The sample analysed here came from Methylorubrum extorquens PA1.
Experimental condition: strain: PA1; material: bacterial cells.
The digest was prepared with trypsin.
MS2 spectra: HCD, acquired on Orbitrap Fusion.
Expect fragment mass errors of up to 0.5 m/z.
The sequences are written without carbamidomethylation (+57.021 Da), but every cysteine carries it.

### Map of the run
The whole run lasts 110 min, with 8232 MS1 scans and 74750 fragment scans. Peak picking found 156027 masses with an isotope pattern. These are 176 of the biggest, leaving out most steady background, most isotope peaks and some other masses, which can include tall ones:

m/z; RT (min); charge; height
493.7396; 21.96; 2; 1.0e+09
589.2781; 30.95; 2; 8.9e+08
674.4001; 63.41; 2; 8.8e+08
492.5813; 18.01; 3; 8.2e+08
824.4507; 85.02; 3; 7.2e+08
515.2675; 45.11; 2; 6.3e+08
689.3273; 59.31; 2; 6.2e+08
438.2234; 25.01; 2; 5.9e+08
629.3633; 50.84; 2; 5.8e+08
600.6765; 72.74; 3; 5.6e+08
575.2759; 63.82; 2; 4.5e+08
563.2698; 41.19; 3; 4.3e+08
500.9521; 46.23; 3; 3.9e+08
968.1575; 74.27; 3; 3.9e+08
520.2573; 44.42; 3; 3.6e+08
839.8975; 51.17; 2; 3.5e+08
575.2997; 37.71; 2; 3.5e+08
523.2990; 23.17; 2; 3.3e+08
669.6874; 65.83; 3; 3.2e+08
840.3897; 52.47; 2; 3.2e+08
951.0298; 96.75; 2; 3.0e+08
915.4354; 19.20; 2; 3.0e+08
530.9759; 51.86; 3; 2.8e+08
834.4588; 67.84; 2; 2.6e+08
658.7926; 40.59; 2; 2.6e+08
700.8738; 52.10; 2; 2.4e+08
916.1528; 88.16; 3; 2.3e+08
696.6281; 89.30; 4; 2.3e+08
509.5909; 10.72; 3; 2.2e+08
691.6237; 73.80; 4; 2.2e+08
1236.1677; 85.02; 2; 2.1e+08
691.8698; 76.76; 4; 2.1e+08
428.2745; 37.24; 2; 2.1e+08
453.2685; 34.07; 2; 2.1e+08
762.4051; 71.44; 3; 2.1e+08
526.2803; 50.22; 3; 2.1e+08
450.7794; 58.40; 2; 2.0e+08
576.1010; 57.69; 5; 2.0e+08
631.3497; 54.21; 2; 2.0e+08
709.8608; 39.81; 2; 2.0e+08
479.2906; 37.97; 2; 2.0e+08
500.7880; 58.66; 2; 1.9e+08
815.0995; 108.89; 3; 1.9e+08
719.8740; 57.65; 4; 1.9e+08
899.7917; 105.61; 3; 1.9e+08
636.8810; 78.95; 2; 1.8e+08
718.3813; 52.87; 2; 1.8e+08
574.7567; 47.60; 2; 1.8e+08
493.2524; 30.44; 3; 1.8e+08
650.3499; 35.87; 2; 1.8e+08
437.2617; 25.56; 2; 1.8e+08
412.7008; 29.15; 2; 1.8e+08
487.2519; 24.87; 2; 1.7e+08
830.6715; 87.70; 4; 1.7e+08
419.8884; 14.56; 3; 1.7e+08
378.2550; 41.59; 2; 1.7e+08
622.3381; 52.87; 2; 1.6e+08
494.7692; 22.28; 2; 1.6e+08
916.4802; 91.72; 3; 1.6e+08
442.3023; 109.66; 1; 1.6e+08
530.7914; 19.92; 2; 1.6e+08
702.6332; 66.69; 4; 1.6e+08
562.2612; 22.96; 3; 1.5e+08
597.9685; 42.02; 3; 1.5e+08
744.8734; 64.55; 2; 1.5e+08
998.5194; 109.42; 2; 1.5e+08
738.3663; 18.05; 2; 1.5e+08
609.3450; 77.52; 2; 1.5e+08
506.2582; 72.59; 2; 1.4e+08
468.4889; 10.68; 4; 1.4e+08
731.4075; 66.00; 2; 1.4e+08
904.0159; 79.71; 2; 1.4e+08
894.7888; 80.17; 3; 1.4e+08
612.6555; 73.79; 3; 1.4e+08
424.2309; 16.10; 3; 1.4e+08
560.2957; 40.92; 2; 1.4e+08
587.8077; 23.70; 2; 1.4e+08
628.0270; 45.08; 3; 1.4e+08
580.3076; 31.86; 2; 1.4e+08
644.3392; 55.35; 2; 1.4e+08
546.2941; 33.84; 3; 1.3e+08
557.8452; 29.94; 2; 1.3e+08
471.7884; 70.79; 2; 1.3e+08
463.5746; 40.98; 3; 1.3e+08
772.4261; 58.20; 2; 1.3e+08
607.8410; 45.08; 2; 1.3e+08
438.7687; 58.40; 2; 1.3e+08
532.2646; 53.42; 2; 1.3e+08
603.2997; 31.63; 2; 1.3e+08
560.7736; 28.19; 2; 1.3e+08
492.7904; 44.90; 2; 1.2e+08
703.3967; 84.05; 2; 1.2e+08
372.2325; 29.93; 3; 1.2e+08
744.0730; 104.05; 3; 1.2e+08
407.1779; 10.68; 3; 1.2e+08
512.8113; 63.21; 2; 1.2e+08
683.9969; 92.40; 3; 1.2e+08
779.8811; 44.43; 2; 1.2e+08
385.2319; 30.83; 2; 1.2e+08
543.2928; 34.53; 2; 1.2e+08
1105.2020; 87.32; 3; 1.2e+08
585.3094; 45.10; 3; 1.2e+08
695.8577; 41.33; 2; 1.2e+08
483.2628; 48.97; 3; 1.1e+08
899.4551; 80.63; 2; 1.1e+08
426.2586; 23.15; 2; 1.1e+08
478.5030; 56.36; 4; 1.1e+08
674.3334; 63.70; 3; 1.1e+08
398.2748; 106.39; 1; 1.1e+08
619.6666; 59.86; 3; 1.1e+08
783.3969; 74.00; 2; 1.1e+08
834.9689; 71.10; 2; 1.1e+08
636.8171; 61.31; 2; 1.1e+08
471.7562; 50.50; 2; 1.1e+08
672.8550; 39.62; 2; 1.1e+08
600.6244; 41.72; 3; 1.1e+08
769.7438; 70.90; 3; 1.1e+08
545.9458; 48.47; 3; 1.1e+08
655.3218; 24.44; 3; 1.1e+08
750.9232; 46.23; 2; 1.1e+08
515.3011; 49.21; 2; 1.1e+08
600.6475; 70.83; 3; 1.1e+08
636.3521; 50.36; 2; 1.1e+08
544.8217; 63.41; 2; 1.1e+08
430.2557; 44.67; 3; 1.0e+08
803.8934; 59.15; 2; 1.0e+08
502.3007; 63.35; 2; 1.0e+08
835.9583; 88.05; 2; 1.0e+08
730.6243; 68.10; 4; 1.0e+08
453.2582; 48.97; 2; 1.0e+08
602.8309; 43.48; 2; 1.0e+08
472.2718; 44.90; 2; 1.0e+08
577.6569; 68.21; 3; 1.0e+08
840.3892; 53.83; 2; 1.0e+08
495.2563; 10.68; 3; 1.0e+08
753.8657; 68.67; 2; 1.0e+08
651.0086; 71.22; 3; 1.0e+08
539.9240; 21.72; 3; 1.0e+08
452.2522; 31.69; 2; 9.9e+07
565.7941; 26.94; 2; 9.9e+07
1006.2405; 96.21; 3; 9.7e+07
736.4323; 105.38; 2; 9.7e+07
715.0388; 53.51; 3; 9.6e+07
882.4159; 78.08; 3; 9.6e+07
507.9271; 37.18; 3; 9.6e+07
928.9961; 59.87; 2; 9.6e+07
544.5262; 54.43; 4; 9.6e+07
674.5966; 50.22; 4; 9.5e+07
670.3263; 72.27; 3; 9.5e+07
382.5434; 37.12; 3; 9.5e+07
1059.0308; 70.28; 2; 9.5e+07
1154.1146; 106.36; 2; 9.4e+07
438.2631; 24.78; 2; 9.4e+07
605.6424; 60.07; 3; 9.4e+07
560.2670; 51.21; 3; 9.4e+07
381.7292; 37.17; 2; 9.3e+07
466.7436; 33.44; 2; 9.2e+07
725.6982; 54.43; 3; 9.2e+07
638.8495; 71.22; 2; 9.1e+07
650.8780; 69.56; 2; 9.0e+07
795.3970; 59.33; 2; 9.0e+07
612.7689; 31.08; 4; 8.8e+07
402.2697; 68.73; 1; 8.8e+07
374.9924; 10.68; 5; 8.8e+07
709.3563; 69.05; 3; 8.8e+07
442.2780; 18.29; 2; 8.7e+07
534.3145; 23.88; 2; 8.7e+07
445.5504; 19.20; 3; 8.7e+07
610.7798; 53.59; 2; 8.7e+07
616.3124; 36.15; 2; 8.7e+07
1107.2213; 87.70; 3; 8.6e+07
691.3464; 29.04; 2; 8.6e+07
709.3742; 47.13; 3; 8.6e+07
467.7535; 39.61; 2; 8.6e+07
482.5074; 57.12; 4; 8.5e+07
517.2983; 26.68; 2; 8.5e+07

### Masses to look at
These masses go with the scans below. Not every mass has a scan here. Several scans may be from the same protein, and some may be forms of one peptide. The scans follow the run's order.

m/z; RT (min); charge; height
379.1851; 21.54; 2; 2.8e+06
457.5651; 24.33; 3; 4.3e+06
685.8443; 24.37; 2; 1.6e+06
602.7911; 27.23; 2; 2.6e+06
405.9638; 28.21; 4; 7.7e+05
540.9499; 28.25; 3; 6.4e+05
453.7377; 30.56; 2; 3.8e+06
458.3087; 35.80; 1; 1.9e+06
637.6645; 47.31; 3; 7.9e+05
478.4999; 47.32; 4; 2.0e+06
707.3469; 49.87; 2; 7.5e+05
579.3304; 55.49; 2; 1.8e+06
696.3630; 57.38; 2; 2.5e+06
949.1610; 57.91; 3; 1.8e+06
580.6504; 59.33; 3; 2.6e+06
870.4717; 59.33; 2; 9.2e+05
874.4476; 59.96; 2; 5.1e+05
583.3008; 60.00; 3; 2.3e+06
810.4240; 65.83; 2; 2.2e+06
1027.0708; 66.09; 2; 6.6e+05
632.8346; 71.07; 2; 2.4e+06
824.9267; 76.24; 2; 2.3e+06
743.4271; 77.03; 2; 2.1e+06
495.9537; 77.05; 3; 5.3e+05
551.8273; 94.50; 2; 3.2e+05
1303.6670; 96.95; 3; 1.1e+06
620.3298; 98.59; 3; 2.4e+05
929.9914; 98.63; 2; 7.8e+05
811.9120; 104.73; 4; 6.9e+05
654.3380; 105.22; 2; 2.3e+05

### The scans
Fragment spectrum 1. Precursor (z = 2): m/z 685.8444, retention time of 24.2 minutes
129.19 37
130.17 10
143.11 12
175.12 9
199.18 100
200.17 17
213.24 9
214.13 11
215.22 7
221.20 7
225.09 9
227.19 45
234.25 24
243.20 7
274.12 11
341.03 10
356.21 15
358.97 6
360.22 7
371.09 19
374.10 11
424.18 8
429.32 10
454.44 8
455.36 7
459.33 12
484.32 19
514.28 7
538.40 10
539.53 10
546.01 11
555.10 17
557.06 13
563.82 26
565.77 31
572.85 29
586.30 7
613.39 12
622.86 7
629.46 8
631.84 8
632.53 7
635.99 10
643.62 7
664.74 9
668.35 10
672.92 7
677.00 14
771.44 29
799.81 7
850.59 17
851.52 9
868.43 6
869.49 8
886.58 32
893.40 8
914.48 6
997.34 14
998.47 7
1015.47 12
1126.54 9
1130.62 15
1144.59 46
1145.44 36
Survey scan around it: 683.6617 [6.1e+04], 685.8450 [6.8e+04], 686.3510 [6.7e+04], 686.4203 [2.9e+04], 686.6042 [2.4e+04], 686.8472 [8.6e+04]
Best match: LIEEDGTEIHSK (0.99)
Source protein: 2-dehydropantoate 2-reductase (panE, A0A1S1P5D4, Methylorubrum extorquens)
Matched peaks:
y(1)-H2O	129.19
a(2)	199.18
b(2)	227.19
y(2)	234.25
b(3)	356.21
y(3)	371.09
y(4)	484.32
y(10) 2+	572.85
y(5)	613.39
precursor-H2O 2+	677.00
y(7)	771.44
y(8)-H2O	868.43
b(8)-H2O or y(8)-NH3	869.49
y(8)	886.58
y(9)	1015.47
y(10)-H2O	1126.54
y(10)	1144.59
y(10) isotope	1145.44

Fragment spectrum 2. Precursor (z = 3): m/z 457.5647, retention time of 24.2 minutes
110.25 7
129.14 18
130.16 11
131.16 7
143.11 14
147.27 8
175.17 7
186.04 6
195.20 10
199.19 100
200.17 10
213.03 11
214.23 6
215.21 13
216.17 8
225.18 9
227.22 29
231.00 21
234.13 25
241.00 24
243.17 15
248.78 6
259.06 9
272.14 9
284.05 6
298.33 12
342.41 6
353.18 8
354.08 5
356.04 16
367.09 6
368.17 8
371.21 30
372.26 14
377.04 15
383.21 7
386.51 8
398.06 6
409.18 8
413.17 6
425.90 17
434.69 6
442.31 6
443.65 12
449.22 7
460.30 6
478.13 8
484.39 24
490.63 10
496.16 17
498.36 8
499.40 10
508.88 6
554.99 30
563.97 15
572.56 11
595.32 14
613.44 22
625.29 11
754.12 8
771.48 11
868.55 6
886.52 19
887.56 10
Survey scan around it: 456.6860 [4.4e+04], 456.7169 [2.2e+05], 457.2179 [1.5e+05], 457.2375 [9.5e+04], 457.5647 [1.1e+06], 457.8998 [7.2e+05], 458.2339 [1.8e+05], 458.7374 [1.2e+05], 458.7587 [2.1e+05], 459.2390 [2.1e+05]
Same neutral mass as scan 1, in a different charge state and at about the same time. Shared peaks include that scan's b(2), y(2), y(3), y(4), y(5), y(7) and y(8).
Best match: LIEEDGTEIHSK (0.99)
Source protein: 2-dehydropantoate 2-reductase (panE, A0A1S1P5D4, Methylorubrum extorquens)
Matched peaks:
imm. H	110.25
y(1)-H2O	129.14
y(1)	147.27
a(2)	199.19
b(2)	227.22
y(2)	234.13
y(3)-H2O	353.18
y(3)	371.21
y(7) 2+	386.51
y(4)	484.39
y(5)-H2O	595.32
y(5)	613.44
y(7)	771.48
y(8)-H2O	868.55
y(8)	886.52

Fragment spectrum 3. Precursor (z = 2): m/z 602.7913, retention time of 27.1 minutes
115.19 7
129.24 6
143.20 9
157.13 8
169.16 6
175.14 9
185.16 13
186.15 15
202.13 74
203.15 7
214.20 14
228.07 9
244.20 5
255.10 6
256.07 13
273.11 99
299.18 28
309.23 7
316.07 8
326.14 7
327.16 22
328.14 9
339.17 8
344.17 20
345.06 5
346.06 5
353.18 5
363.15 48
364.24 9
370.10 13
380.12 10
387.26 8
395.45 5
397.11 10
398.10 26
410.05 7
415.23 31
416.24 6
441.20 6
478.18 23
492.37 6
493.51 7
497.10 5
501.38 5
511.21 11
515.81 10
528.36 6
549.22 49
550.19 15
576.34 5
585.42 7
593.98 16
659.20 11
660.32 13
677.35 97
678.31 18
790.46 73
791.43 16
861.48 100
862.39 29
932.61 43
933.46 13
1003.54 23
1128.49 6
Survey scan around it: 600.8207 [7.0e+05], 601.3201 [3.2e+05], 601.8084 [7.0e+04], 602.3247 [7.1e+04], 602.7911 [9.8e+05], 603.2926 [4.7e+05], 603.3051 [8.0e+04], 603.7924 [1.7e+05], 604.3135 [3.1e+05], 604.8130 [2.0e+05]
Best match: SNAAAIQADGMR (0.99)
Source protein: 2-dehydropantoate 2-reductase (panE, A0A1S1P5D4, Methylorubrum extorquens)
Matched peaks:
y(1)-H2O	157.13
y(1)	175.14
b(2)-NH3	185.16
b(2)	202.13
b(3)-H2O	255.10
b(3)-NH3	256.07
b(3)	273.11
b(4)-H2O	326.14
b(4)-NH3	327.16
y(6) 2+	339.17
b(4)	344.17
y(3)	363.15
y(3) isotope	364.24
a(5)	387.26
b(5)-H2O	397.11
b(5)-NH3	398.10
b(5)	415.23
b(5) isotope	416.24
y(4)	478.18
b(6)-NH3	511.21
b(6)	528.36
y(5)	549.22
y(5) isotope	550.19
precursor-H2O 2+	593.98
y(6)-NH3	660.32
y(6)	677.35
y(6) isotope	678.31
y(7)	790.46
y(7) isotope	791.43
y(8)	861.48
y(8) isotope	862.39
y(9)	932.61
y(9) isotope	933.46
y(10)	1003.54

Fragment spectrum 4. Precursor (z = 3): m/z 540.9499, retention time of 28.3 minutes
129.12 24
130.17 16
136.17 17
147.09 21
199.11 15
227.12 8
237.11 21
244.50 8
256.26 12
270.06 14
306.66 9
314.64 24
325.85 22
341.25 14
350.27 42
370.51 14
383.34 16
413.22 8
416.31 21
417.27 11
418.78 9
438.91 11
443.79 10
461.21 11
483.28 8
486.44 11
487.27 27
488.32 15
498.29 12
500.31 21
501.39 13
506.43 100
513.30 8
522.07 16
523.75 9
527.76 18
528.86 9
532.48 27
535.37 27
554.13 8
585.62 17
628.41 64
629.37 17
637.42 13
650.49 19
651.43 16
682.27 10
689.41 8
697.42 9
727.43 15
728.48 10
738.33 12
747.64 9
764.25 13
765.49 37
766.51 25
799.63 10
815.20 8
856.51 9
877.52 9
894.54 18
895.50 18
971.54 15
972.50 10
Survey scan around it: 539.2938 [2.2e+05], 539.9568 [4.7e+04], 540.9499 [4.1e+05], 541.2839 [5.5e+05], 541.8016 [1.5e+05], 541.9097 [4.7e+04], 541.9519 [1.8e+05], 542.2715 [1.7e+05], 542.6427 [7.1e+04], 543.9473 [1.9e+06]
Best match: VERDQVEDYALRK (0.99)
Source protein: Methionine synthase (metH, A0AAX3WM97, Methylorubrum extorquens)
Matched peaks:
y(1)-H2O	129.12
imm. Y	136.17
y(1)	147.09
y(4) 2+	244.50
y(6) 2+	383.34
y(10) 3+	413.22
y(3)	416.31
b(4)-NH3	483.28
b(8) 2+	486.44
y(4)	487.27
b(4)	500.31
b(5)	628.41
b(5) isotope	629.37
y(5)	650.49
b(6)	727.43
y(6)	765.49
b(7)	856.51
y(7)-NH3	877.52
y(7)	894.54
b(8)	971.54
b(8) isotope	972.50

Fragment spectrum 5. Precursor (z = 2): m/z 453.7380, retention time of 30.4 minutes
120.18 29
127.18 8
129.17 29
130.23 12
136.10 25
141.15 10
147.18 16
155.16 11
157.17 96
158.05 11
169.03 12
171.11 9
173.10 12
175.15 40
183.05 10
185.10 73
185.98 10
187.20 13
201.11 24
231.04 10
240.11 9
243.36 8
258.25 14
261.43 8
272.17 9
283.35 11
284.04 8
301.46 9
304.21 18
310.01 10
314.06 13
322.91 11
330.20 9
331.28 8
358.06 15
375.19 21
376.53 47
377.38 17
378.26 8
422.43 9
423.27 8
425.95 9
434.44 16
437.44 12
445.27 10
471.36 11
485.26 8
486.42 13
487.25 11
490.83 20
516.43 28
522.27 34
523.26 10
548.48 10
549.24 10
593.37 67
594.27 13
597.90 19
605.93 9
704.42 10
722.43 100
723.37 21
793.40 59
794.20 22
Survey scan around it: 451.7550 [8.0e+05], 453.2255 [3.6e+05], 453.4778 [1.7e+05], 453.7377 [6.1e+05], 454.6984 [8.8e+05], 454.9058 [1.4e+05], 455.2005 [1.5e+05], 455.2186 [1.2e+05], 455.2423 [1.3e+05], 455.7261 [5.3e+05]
Best match: IAEAFAER (0.99)
Source protein: Methionine synthase (metH, A0AAX3WM97, Methylorubrum extorquens)
Matched peaks:
imm. F	120.18
a(2)	157.17
y(1)	175.15
b(2)	185.10
y(2)	304.21
b(3)	314.06
y(3)	375.19
y(4)	522.27
y(4) isotope	523.26
y(5)	593.37
y(5) isotope	594.27
y(6)	722.43
y(6) isotope	723.37
y(7)	793.40
y(7) isotope	794.20

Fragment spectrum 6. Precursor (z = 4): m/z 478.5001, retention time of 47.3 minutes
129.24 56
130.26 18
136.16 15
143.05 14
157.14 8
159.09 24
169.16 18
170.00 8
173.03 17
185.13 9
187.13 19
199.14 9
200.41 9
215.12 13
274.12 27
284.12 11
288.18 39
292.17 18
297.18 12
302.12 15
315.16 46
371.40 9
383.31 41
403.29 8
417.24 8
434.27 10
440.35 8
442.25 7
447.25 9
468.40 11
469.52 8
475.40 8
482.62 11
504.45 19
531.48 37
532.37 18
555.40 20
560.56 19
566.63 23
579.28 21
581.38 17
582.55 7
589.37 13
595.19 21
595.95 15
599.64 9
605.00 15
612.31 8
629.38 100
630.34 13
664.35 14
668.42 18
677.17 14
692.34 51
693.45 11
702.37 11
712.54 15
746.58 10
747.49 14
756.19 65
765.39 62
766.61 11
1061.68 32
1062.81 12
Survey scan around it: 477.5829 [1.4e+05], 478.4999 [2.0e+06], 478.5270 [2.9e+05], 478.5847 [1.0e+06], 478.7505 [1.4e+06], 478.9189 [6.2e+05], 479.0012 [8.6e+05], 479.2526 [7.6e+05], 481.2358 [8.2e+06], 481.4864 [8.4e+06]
Best match: VDWSAYKPAKPSFTGTR (0.99)
Source protein: Methionine synthase (metH, A0AAX3WM97, Methylorubrum extorquens)
Matched peaks:
imm. Y	136.16
y(1)-H2O	157.14
imm. W	159.09
a(2)	187.13
b(2)	215.12
y(4)-NH3	417.24
y(4)	434.27
y(8) 2+	447.25
y(13) 3+	475.40
y(14) 3+	504.45
y(10) 2+	531.48
y(15) 3+	566.63
y(5)	581.38
y(5) isotope	582.55
y(16) 3+	605.00
y(6)	668.42
y(12) 2+	677.17
y(13) 2+	712.54
y(14) 2+	756.19
y(7)	765.39
y(10)	1061.68
y(10) isotope	1062.81

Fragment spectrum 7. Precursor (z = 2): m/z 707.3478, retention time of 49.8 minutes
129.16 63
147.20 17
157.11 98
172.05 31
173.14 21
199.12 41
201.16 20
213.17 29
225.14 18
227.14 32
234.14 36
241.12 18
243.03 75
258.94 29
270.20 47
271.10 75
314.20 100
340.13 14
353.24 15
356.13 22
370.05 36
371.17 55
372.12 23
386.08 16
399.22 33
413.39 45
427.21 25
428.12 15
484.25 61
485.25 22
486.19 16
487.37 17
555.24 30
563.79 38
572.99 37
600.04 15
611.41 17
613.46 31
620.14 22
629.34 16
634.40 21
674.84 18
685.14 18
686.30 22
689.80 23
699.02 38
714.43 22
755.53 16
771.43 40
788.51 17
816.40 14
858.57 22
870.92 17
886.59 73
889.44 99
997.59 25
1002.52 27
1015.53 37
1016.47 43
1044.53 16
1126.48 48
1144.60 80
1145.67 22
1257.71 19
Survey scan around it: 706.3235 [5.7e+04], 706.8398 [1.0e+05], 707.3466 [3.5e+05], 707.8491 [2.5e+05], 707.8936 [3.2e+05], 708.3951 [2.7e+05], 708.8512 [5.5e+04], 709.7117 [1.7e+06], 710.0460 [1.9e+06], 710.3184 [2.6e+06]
Compared with scan 1, the neutral mass is about 43.01 Da heavier. The peaks in common include that scan's y(2), y(4), y(5), y(7), y(8), y(9), y(10) and y(10) 2+. Shifted by that mass: that scan's b(2) to 270.20, b(3) to 399.22.
Best match: (+43.01)-LIEEDGTEIHSK (0.90)
Source protein: 2-dehydropantoate 2-reductase (panE, A0A1S1P5D4, Methylorubrum extorquens)
Matched peaks:
a(1)	129.16
y(1)	147.20
b(1)	157.11
y(2)	234.14
b(2)	270.20
y(3)-H2O	353.24
y(3) or a(3)	371.17
b(3)	399.22
y(4)	484.25
y(4) isotope	485.25
y(10) 2+	572.99
y(5)	613.46
y(11) 2+	629.34
b(11) 2+	634.40
y(6)	714.43
y(7)	771.43
y(8)	886.59
y(9)	1015.53
y(10)	1144.60
y(10) isotope	1145.67
y(11)	1257.71

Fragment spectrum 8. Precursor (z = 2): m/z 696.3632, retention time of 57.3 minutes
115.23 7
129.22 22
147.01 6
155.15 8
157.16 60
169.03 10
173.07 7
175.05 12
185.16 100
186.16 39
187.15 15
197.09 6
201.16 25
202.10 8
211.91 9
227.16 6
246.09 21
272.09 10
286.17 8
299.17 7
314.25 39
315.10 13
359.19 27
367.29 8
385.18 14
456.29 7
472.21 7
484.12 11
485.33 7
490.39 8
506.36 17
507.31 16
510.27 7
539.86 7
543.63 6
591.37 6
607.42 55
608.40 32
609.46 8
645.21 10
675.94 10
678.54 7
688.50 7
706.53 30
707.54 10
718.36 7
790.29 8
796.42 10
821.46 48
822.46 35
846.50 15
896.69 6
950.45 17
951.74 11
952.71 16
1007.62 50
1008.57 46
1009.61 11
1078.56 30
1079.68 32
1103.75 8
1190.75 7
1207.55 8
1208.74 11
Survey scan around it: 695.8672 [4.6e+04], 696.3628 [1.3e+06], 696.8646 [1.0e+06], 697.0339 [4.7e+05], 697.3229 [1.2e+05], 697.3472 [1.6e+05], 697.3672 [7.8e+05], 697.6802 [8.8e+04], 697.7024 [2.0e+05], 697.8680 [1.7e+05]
Best match: LAEAGEDVTFIAR (0.99)
Source protein: 2-dehydropantoate 2-reductase (panE, A0A1S1P5D4, Methylorubrum extorquens)
Matched peaks:
a(2)	157.16
y(1)	175.05
b(2)	185.16
y(2)	246.09
a(3)	286.17
b(3)	314.25
y(3)	359.19
b(4)-H2O	367.29
b(4)	385.18
y(4)	506.36
y(10) 2+	539.86
y(5)	607.42
y(6)-H2O	688.50
y(6)	706.53
y(6) isotope	707.54
y(7)	821.46
y(8)	950.45
y(9)	1007.62
y(10)	1078.56
y(11)-NH3	1190.75
y(11)	1207.55

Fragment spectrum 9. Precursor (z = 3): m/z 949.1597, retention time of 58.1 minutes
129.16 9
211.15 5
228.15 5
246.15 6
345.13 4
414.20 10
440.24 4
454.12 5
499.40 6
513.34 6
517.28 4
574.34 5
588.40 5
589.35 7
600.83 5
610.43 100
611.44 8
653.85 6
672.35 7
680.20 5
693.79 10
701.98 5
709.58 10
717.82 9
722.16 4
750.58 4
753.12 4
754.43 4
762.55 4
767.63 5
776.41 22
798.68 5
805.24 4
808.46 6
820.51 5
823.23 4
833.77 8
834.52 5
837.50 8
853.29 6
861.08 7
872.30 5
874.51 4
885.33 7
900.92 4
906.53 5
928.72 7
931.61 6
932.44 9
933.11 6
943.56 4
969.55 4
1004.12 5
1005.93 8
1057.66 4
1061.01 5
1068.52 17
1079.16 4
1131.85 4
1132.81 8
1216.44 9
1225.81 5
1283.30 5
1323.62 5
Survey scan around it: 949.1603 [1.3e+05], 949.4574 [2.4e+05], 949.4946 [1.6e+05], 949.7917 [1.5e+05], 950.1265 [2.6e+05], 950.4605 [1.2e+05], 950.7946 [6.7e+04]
Best match: unidentified

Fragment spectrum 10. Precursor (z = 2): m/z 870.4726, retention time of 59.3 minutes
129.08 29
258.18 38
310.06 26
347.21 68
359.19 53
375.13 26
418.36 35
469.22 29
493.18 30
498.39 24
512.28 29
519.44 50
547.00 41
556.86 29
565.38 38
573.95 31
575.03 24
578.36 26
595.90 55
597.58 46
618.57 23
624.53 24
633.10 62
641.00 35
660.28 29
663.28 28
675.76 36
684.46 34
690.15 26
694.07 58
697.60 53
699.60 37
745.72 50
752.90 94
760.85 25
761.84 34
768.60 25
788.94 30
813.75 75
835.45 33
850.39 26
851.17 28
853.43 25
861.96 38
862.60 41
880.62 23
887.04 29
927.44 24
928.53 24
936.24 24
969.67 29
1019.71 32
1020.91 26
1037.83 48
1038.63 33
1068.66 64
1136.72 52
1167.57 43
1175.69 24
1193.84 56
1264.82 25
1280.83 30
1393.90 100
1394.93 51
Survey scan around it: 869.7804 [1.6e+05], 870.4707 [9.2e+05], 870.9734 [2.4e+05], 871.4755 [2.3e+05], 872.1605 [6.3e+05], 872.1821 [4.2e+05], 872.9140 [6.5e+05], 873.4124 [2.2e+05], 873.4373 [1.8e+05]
Best match: SMQEAGVHEVVLLTVK (0.99)
Source protein: 2-dehydropantoate 2-reductase (panE, A0A1S1P5D4, Methylorubrum extorquens)
Matched peaks:
y(1)-H2O	129.08
y(3) or b(3)	347.21
y(9) 2+	519.44
y(11) 2+	597.58
y(12) 2+	633.10
b(12) 2+	641.00
y(13) 2+ or b(13) 2+	697.60
y(14) 2+	761.84
precursor-H2O 2+	861.96
b(9)	969.67
y(9)	1037.83
y(9) isotope	1038.63
b(10)	1068.66
y(10)	1136.72
b(11)	1167.57
y(11)-H2O	1175.69
y(11)	1193.84
y(12)	1264.82
b(12)	1280.83
y(13)	1393.90
y(13) isotope	1394.93

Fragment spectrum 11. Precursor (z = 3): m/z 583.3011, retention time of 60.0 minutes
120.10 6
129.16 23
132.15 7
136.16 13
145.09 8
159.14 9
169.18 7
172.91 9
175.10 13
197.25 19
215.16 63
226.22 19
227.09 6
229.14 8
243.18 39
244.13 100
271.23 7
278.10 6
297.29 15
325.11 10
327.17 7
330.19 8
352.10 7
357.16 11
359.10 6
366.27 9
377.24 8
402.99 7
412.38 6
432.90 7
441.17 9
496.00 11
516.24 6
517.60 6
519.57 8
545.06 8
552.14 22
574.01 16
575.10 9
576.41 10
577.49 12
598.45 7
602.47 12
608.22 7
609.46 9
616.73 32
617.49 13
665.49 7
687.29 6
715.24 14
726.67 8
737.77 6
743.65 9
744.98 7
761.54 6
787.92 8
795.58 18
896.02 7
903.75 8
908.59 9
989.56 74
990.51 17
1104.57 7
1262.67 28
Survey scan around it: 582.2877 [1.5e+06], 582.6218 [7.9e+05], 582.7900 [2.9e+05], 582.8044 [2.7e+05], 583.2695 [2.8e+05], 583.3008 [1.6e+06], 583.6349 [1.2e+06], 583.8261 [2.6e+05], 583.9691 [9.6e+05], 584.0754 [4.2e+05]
Best match: LESADPGGLIADHLDPK (0.99)
Source protein: 2-dehydropantoate 2-reductase (panE, A0A1S1P5D4, Methylorubrum extorquens)
Matched peaks:
y(1)-H2O	129.16
a(2)	215.16
y(2)-H2O or b(2)-NH3	226.22
b(2)	243.18
y(2)	244.13
b(3)	330.19
y(3)	359.10
b(5)	516.24
precursor-H2O 3+	577.49
y(5)	609.46
y(12) 2+	616.73
y(13)-H2O 2+	665.49
y(7)	795.58
y(8)	908.59

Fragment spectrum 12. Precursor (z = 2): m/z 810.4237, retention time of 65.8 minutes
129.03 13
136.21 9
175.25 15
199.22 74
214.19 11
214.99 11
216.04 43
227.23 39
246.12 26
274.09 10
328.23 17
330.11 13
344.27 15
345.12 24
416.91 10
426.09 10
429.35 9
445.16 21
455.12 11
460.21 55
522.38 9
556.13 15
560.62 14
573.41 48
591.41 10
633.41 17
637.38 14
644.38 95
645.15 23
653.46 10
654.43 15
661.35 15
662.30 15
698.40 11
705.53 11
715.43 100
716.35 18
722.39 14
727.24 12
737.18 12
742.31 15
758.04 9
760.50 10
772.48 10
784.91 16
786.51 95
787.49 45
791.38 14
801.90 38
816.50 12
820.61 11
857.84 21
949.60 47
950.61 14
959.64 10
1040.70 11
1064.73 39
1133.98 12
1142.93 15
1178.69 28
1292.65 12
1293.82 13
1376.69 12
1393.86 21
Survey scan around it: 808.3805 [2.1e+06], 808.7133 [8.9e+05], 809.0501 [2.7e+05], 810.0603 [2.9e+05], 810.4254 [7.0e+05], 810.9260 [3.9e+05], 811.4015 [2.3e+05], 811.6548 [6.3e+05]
Best match: LITNNDYAAALDVAR (0.99)
Source protein: Methionine synthase (metH, A0AAX3WM97, Methylorubrum extorquens)
Matched peaks:
imm. Y	136.21
y(1)	175.25
a(2)	199.22
b(2)	227.23
y(2)	246.12
b(3)	328.23
y(3)	345.12
y(4)	460.21
y(5)	573.41
y(6)	644.38
b(6)-H2O	653.46
b(6)-NH3	654.43
y(7)-NH3	698.40
y(7)	715.43
y(7) isotope	716.35
y(8)	786.51
y(8) isotope	787.49
b(7)-H2O	816.50
y(9)	949.60
y(9) isotope	950.61
y(10)	1064.73
y(11)	1178.69
y(12)	1292.65
y(13)-NH3	1376.69
y(13)	1393.86

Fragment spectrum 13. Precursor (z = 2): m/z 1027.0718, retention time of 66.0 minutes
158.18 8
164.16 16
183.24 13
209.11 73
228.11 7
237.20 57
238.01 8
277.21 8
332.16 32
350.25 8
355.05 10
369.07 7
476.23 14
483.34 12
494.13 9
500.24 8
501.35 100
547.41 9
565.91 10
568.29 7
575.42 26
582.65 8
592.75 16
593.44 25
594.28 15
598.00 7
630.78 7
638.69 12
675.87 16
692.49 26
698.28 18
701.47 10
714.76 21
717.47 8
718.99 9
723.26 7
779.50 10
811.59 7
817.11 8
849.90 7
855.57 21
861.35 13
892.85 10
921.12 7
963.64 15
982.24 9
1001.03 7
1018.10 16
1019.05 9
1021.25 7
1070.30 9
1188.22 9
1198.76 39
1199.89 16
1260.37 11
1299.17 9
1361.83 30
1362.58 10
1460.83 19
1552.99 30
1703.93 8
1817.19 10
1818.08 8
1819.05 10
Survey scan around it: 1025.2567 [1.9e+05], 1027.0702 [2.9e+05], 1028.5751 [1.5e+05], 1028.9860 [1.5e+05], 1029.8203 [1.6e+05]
Best match: HVIGSVVYPATVLTDPGTVK (0.90)
Source protein: 2-dehydropantoate 2-reductase (panE, A0A1S1P5D4, Methylorubrum extorquens)
Matched peaks:
a(2)	209.11
y(2)-H2O	228.11
b(2)	237.20
b(3)-H2O	332.16
b(3)	350.25
b(5)-H2O	476.23
y(5)-H2O	483.34
y(5)	501.35
b(6)-H2O	575.42
b(6)	593.44
b(7)	692.49
y(7)	717.47
b(8)	855.57
precursor-H2O 2+	1018.10
y(12)	1198.76
y(12) isotope	1199.89
y(13)	1361.83
y(14)	1460.83
b(15)	1552.99
y(17)	1703.93
y(18)	1817.19
y(18) isotope	1818.08

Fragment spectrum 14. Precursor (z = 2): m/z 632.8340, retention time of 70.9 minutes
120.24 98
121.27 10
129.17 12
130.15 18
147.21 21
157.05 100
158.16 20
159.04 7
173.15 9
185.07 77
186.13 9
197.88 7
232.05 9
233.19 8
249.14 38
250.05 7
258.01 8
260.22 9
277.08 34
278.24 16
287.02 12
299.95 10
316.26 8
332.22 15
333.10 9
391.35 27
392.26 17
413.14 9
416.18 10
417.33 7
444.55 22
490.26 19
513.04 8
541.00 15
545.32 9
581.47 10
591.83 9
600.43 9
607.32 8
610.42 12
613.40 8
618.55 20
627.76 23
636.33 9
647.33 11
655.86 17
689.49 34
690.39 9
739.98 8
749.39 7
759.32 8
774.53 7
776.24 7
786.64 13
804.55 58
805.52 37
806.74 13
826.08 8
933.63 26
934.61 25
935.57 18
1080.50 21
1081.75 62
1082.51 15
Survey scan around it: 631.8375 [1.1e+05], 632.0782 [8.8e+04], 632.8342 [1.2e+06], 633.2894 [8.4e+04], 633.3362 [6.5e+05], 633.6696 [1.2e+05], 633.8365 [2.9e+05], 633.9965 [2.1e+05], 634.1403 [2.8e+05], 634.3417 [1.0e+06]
Best match: ALFEDAQVMLK (0.98)
Source protein: Methionine synthase (metH, A0AAX3WM97, Methylorubrum extorquens)
Matched peaks:
imm. F	120.24
y(1)-H2O	129.17
y(1)-NH3	130.15
y(1)	147.21
a(2)	157.05
b(2)	185.07
y(2)	260.22
b(3)	332.22
y(3)	391.35
y(4)	490.26
y(9) 2+	541.00
y(5)	618.55
b(6)	647.33
y(6)	689.49
y(6) isotope	690.39
y(7)	804.55
y(7) isotope	805.52
y(8)	933.63
y(9)	1080.50

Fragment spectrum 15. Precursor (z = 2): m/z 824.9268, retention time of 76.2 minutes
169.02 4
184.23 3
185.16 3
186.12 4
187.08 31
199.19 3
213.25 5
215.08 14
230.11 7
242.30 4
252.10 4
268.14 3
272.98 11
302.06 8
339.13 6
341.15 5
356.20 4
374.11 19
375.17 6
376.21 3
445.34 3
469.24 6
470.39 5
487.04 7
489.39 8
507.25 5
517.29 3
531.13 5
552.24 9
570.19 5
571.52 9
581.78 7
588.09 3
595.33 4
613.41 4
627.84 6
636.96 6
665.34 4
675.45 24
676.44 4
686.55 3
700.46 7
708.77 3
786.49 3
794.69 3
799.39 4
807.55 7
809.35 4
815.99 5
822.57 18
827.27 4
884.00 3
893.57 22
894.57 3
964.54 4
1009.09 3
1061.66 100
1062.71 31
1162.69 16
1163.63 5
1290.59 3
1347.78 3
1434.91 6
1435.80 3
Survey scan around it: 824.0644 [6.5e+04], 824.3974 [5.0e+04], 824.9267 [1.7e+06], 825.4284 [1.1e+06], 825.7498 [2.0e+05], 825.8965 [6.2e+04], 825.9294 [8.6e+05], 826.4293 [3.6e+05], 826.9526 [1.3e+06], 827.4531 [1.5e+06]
Best match: TLSGQTPAAFWNSLR (0.99)
Source protein: Methionine synthase (metH, A0AAX3WM97, Methylorubrum extorquens)
Matched peaks:
a(2)	187.08
b(2)	215.08
b(3)	302.06
b(4)-H2O	341.15
b(5)-H2O	469.24
y(4)	489.39
b(6)-NH3	571.52
y(5)	675.45
y(5) isotope	676.44
b(9)-H2O	809.35
precursor-H2O 2+	815.99
y(6)	822.57
y(7)	893.57
y(7) isotope	894.57
y(8)	964.54
y(9)	1061.66
y(9) isotope	1062.71
y(10)	1162.69
y(10) isotope	1163.63
y(12)	1347.78
y(13)	1434.91
y(13) isotope	1435.80

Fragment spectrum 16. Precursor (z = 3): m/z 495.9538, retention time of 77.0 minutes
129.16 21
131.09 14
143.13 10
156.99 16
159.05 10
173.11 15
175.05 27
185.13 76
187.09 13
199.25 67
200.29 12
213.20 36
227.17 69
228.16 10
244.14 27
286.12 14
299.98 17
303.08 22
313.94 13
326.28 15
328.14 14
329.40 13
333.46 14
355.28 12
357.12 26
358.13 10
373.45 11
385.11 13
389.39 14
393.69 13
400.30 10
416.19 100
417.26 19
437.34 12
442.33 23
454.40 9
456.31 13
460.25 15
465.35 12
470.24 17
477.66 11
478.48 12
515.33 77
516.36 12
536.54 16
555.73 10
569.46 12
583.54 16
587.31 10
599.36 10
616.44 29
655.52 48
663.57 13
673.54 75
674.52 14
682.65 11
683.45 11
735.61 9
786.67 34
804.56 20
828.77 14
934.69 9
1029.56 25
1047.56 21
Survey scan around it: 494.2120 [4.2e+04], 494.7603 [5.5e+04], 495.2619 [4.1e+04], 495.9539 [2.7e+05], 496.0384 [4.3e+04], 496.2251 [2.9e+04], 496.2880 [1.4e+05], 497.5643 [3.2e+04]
Best match: ILVLDGAMGTVIQR (0.99)
Source protein: Methionine synthase (metH, A0AAX3WM97, Methylorubrum extorquens)
Matched peaks:
y(1)	175.05
a(2)	199.25
b(2)	227.17
y(2)-NH3	286.12
y(2)	303.08
b(3)	326.28
y(3)	416.19
y(3) isotope	417.26
y(4)	515.33
y(4) isotope	516.36
y(5)-NH3	599.36
y(5)	616.44
y(6)	673.54
y(6) isotope	674.52
y(7)	804.56
y(10)	1047.56

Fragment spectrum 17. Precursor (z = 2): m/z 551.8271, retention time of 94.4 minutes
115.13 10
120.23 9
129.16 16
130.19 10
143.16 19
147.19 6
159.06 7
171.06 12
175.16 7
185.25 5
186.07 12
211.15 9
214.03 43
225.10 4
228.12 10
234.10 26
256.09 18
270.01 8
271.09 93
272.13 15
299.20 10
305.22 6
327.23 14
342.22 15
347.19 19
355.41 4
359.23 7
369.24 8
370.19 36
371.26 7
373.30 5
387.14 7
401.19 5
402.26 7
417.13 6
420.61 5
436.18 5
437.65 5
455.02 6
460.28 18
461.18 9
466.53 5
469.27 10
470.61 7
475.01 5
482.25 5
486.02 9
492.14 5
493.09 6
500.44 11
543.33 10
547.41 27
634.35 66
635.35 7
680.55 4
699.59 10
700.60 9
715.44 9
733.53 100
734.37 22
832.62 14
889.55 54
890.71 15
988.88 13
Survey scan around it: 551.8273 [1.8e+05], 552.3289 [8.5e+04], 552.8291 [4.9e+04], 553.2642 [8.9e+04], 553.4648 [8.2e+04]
Best match: (+43.01)-AVGVVSSLISK (0.90)
Source protein: Methionine synthase (metH, A0AAX3WM97, Methylorubrum extorquens)
Matched peaks:
b(1)	115.13
y(1)-H2O	129.16
y(1)	147.19
a(2)	186.07
b(2)	214.03
y(2)	234.10
b(3)	271.09
a(4)	342.22
y(3)	347.19
b(4)	370.19
b(4) isotope	371.26
y(4)	460.28
b(5)	469.27
y(5)	547.41
y(6)	634.35
y(6) isotope	635.35
y(7)-H2O	715.44
y(7)	733.53
y(7) isotope	734.37
y(8)	832.62
y(9)	889.55
y(9) isotope	890.71

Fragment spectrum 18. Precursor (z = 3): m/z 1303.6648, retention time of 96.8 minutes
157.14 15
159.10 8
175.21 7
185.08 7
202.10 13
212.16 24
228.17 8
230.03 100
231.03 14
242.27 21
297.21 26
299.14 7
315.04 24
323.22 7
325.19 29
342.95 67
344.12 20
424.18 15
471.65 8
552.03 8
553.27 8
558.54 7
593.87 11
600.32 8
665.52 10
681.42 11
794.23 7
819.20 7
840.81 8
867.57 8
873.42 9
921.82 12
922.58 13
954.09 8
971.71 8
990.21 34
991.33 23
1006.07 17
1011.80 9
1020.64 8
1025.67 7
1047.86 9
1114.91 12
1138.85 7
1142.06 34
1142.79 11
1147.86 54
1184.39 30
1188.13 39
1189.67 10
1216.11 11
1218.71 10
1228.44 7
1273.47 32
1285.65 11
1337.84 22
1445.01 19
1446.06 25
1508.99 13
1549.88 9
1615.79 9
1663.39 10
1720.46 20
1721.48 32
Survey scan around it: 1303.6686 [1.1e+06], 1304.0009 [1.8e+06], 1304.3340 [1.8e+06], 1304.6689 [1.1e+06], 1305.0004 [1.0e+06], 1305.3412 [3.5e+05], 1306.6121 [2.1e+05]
Best match: unknown

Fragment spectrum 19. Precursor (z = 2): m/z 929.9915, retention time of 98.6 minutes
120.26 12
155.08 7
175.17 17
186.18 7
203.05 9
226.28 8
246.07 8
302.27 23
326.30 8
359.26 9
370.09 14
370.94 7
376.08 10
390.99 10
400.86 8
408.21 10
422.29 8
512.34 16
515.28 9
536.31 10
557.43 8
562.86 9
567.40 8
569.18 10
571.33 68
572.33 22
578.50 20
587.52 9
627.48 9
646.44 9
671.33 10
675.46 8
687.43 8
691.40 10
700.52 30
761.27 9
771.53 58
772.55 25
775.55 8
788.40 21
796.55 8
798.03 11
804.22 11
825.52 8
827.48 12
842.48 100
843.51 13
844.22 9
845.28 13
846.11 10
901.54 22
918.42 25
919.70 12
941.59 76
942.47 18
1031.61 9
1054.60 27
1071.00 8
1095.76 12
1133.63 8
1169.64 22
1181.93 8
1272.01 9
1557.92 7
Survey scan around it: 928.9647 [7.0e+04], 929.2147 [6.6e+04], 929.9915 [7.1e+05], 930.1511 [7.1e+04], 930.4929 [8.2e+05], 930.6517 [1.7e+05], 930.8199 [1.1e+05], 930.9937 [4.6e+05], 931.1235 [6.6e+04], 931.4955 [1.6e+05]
Best match: AMVEFLNLVAAEPDIAR (0.99)
Source protein: Methionine synthase (metH, A0AAX3WM97, Methylorubrum extorquens)
Matched peaks:
imm. F	120.26
y(1) or a(2)	175.17
b(2)-NH3	186.18
b(2)	203.05
y(2)	246.07
b(3)	302.27
y(3)	359.26
y(5)	571.33
y(5) isotope	572.33
b(5)	578.50
b(6)	691.40
y(6)	700.52
y(7)	771.53
y(7) isotope	772.55
b(7)-NH3	788.40
y(8)-NH3	825.52
y(8)	842.48
y(8) isotope	843.51
b(8)-NH3	901.54
b(8)	918.42
y(9)	941.59
y(9) isotope	942.47
y(10)	1054.60
y(14)	1557.92

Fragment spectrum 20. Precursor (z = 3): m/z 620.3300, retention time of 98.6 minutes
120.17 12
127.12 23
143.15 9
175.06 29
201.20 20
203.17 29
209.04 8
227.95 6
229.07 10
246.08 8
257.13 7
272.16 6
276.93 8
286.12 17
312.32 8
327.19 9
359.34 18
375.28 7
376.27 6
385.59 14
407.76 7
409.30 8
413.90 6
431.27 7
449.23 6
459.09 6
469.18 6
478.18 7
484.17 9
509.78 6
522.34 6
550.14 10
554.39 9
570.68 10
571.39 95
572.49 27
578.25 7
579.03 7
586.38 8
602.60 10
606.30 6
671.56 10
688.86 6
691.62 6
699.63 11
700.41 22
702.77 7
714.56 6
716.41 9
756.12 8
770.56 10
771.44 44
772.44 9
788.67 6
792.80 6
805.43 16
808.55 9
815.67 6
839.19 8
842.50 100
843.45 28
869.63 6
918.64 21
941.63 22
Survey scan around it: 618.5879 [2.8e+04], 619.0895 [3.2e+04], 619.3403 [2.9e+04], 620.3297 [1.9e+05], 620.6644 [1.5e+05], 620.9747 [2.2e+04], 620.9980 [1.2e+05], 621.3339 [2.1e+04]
The same neutral mass as scan 19, at another charge and at about the same time. Shared peaks include scan 19's b(8), y(2), y(3), y(5), y(6), y(7), y(8) and y(9).
Best match: AMVEFLNLVAAEPDIAR (0.99)
Source protein: Methionine synthase (metH, A0AAX3WM97, Methylorubrum extorquens)
Matched peaks:
imm. F	120.17
y(1) or a(2)	175.06
b(2)	203.17
y(2)	246.08
y(3)	359.34
b(4)	431.27
y(5)-NH3	554.39
y(5)	571.39
y(5) isotope	572.49
b(5)	578.25
y(6)	700.41
y(14)-H2O 2+	770.56
y(7)	771.44
y(7) isotope	772.44
b(7)	805.43
y(8)	842.50
y(8) isotope	843.45
b(8)	918.64
y(9)	941.63

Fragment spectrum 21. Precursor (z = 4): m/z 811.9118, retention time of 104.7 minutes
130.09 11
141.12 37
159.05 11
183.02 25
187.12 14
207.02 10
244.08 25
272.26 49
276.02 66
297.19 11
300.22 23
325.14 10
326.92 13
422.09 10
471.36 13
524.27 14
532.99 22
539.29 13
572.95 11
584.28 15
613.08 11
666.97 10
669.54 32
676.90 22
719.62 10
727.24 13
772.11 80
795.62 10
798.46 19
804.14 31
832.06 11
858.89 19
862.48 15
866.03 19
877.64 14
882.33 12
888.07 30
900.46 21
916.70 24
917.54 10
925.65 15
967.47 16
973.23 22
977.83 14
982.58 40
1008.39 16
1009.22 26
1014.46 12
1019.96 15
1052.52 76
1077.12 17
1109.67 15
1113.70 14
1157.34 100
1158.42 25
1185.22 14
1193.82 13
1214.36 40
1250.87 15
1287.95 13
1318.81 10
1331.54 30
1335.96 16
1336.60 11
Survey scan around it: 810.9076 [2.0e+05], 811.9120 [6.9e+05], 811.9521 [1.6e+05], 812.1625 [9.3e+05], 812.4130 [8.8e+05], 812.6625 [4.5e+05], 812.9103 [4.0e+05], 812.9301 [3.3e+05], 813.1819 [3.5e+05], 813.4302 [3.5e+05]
Best match: LWGNLSFNPISALTHATLEDICRFPDTR (0.90)
Source protein: 2-dehydropantoate 2-reductase (panE, A0A1S1P5D4, Methylorubrum extorquens)
Matched peaks:
imm. W	159.05
a(2)	272.26
y(2)	276.02
b(2)	300.22
b(4)	471.36
y(8) 2+	532.99
b(5)	584.28
y(20) 3+	772.11
y(22) 3+	858.89
y(14) 2+	866.03
y(23) 3+	888.07
y(15) 2+	916.70
y(24) 3+	925.65
y(16) 2+	973.23
y(26) 3+	982.58
y(17) 2+	1008.39
y(20) 2+	1157.34
y(21) 2+	1214.36
y(22) 2+	1287.95
y(23) 2+	1331.54

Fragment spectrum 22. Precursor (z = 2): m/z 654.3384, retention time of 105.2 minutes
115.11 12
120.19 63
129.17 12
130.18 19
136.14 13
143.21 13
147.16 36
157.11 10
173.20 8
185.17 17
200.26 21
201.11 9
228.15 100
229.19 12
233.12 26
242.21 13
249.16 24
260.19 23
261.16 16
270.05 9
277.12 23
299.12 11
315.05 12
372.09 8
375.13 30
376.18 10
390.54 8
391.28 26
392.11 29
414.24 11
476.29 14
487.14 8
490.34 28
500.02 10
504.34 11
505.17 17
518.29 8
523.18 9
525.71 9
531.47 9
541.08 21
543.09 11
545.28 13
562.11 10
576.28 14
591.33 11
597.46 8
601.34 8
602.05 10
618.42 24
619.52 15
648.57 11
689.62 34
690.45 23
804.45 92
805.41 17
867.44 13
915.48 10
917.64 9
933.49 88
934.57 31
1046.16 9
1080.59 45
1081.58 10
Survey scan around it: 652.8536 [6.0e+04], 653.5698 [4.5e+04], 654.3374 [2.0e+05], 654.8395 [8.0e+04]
Against scan 14, the neutral mass is about 43.01 Da heavier. Recurring here: that scan's y(2), y(3), y(4), y(5), y(6), y(7), y(8) and y(9). Shifted by that mass: that scan's b(2) to 228.15, b(3) to 375.13.
Best match: (+43.01)-ALFEDAQVMLK (0.85)
Source protein: Methionine synthase (metH, A0AAX3WM97, Methylorubrum extorquens)
Matched peaks:
b(1)	115.11
imm. F	120.19
y(1)-H2O	129.17
y(1)	147.16
a(2)	200.26
b(2)	228.15
y(2)-H2O	242.21
y(2)	260.19
b(3)	375.13
b(3) isotope	376.18
y(3)	391.28
a(4)	476.29
y(4)	490.34
b(4)	504.34
a(5)	591.33
y(10) 2+	597.46
b(5)-H2O or y(5)-NH3	601.34
y(5)	618.42
y(6)	689.62
y(7)	804.45
y(7) isotope	805.41
y(8)-H2O	915.48
y(8)	933.49
y(8) isotope	934.57
y(9)	1080.59
y(9) isotope	1081.58

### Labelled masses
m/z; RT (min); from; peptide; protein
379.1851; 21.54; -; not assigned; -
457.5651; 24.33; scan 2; LIEEDGTEIHSK; panE
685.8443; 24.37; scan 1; LIEEDGTEIHSK; panE
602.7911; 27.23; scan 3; SNAAAIQADGMR; panE
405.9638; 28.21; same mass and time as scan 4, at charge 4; VERDQVEDYALRK; metH
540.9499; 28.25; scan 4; VERDQVEDYALRK; metH
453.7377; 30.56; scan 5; IAEAFAER; metH
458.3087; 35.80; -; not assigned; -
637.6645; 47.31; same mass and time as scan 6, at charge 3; VDWSAYKPAKPSFTGTR; metH
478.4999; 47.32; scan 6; VDWSAYKPAKPSFTGTR; metH
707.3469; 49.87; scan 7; (+43.01)-LIEEDGTEIHSK; panE
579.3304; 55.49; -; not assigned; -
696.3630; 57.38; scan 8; LAEAGEDVTFIAR; panE
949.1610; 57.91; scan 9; not assigned; -
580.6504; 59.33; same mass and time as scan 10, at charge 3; SMQEAGVHEVVLLTVK; panE
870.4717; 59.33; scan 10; SMQEAGVHEVVLLTVK; panE
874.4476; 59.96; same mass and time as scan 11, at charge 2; LESADPGGLIADHLDPK; panE
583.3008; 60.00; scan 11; LESADPGGLIADHLDPK; panE
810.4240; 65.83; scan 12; LITNNDYAAALDVAR; metH
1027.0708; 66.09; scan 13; HVIGSVVYPATVLTDPGTVK; panE
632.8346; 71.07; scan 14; ALFEDAQVMLK; metH
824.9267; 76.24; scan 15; TLSGQTPAAFWNSLR; metH
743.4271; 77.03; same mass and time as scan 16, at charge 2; ILVLDGAMGTVIQR; metH
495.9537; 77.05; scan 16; ILVLDGAMGTVIQR; metH
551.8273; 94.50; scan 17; (+43.01)-AVGVVSSLISK; metH
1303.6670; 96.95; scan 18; not assigned; -
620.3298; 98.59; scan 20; AMVEFLNLVAAEPDIAR; metH
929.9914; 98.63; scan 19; AMVEFLNLVAAEPDIAR; metH
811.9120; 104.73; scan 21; LWGNLSFNPISALTHATLEDICRFPDTR; panE
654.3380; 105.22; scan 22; (+43.01)-ALFEDAQVMLK; metH

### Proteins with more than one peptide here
- Scans 1, 2, 3, 7, 8, 10, 11, 13 and 21: 7 peptides of 2-dehydropantoate 2-reductase (panE, A0A1S1P5D4, Methylorubrum extorquens). These scans cover residues 19-55, 62-77, 123-159 and 207-234 of its 335 residues.
- Scans 4, 5, 6, 12, 14, 15, 16, 17, 19, 20 and 22: 9 peptides of Methionine synthase (metH, A0AAX3WM97, Methylorubrum extorquens). These scans cover residues 24-37, 229-243, 381-395, 419-435, 876-886, 929-945, 989-999, 1110-1117 and 1210-1222 of its 1250 residues.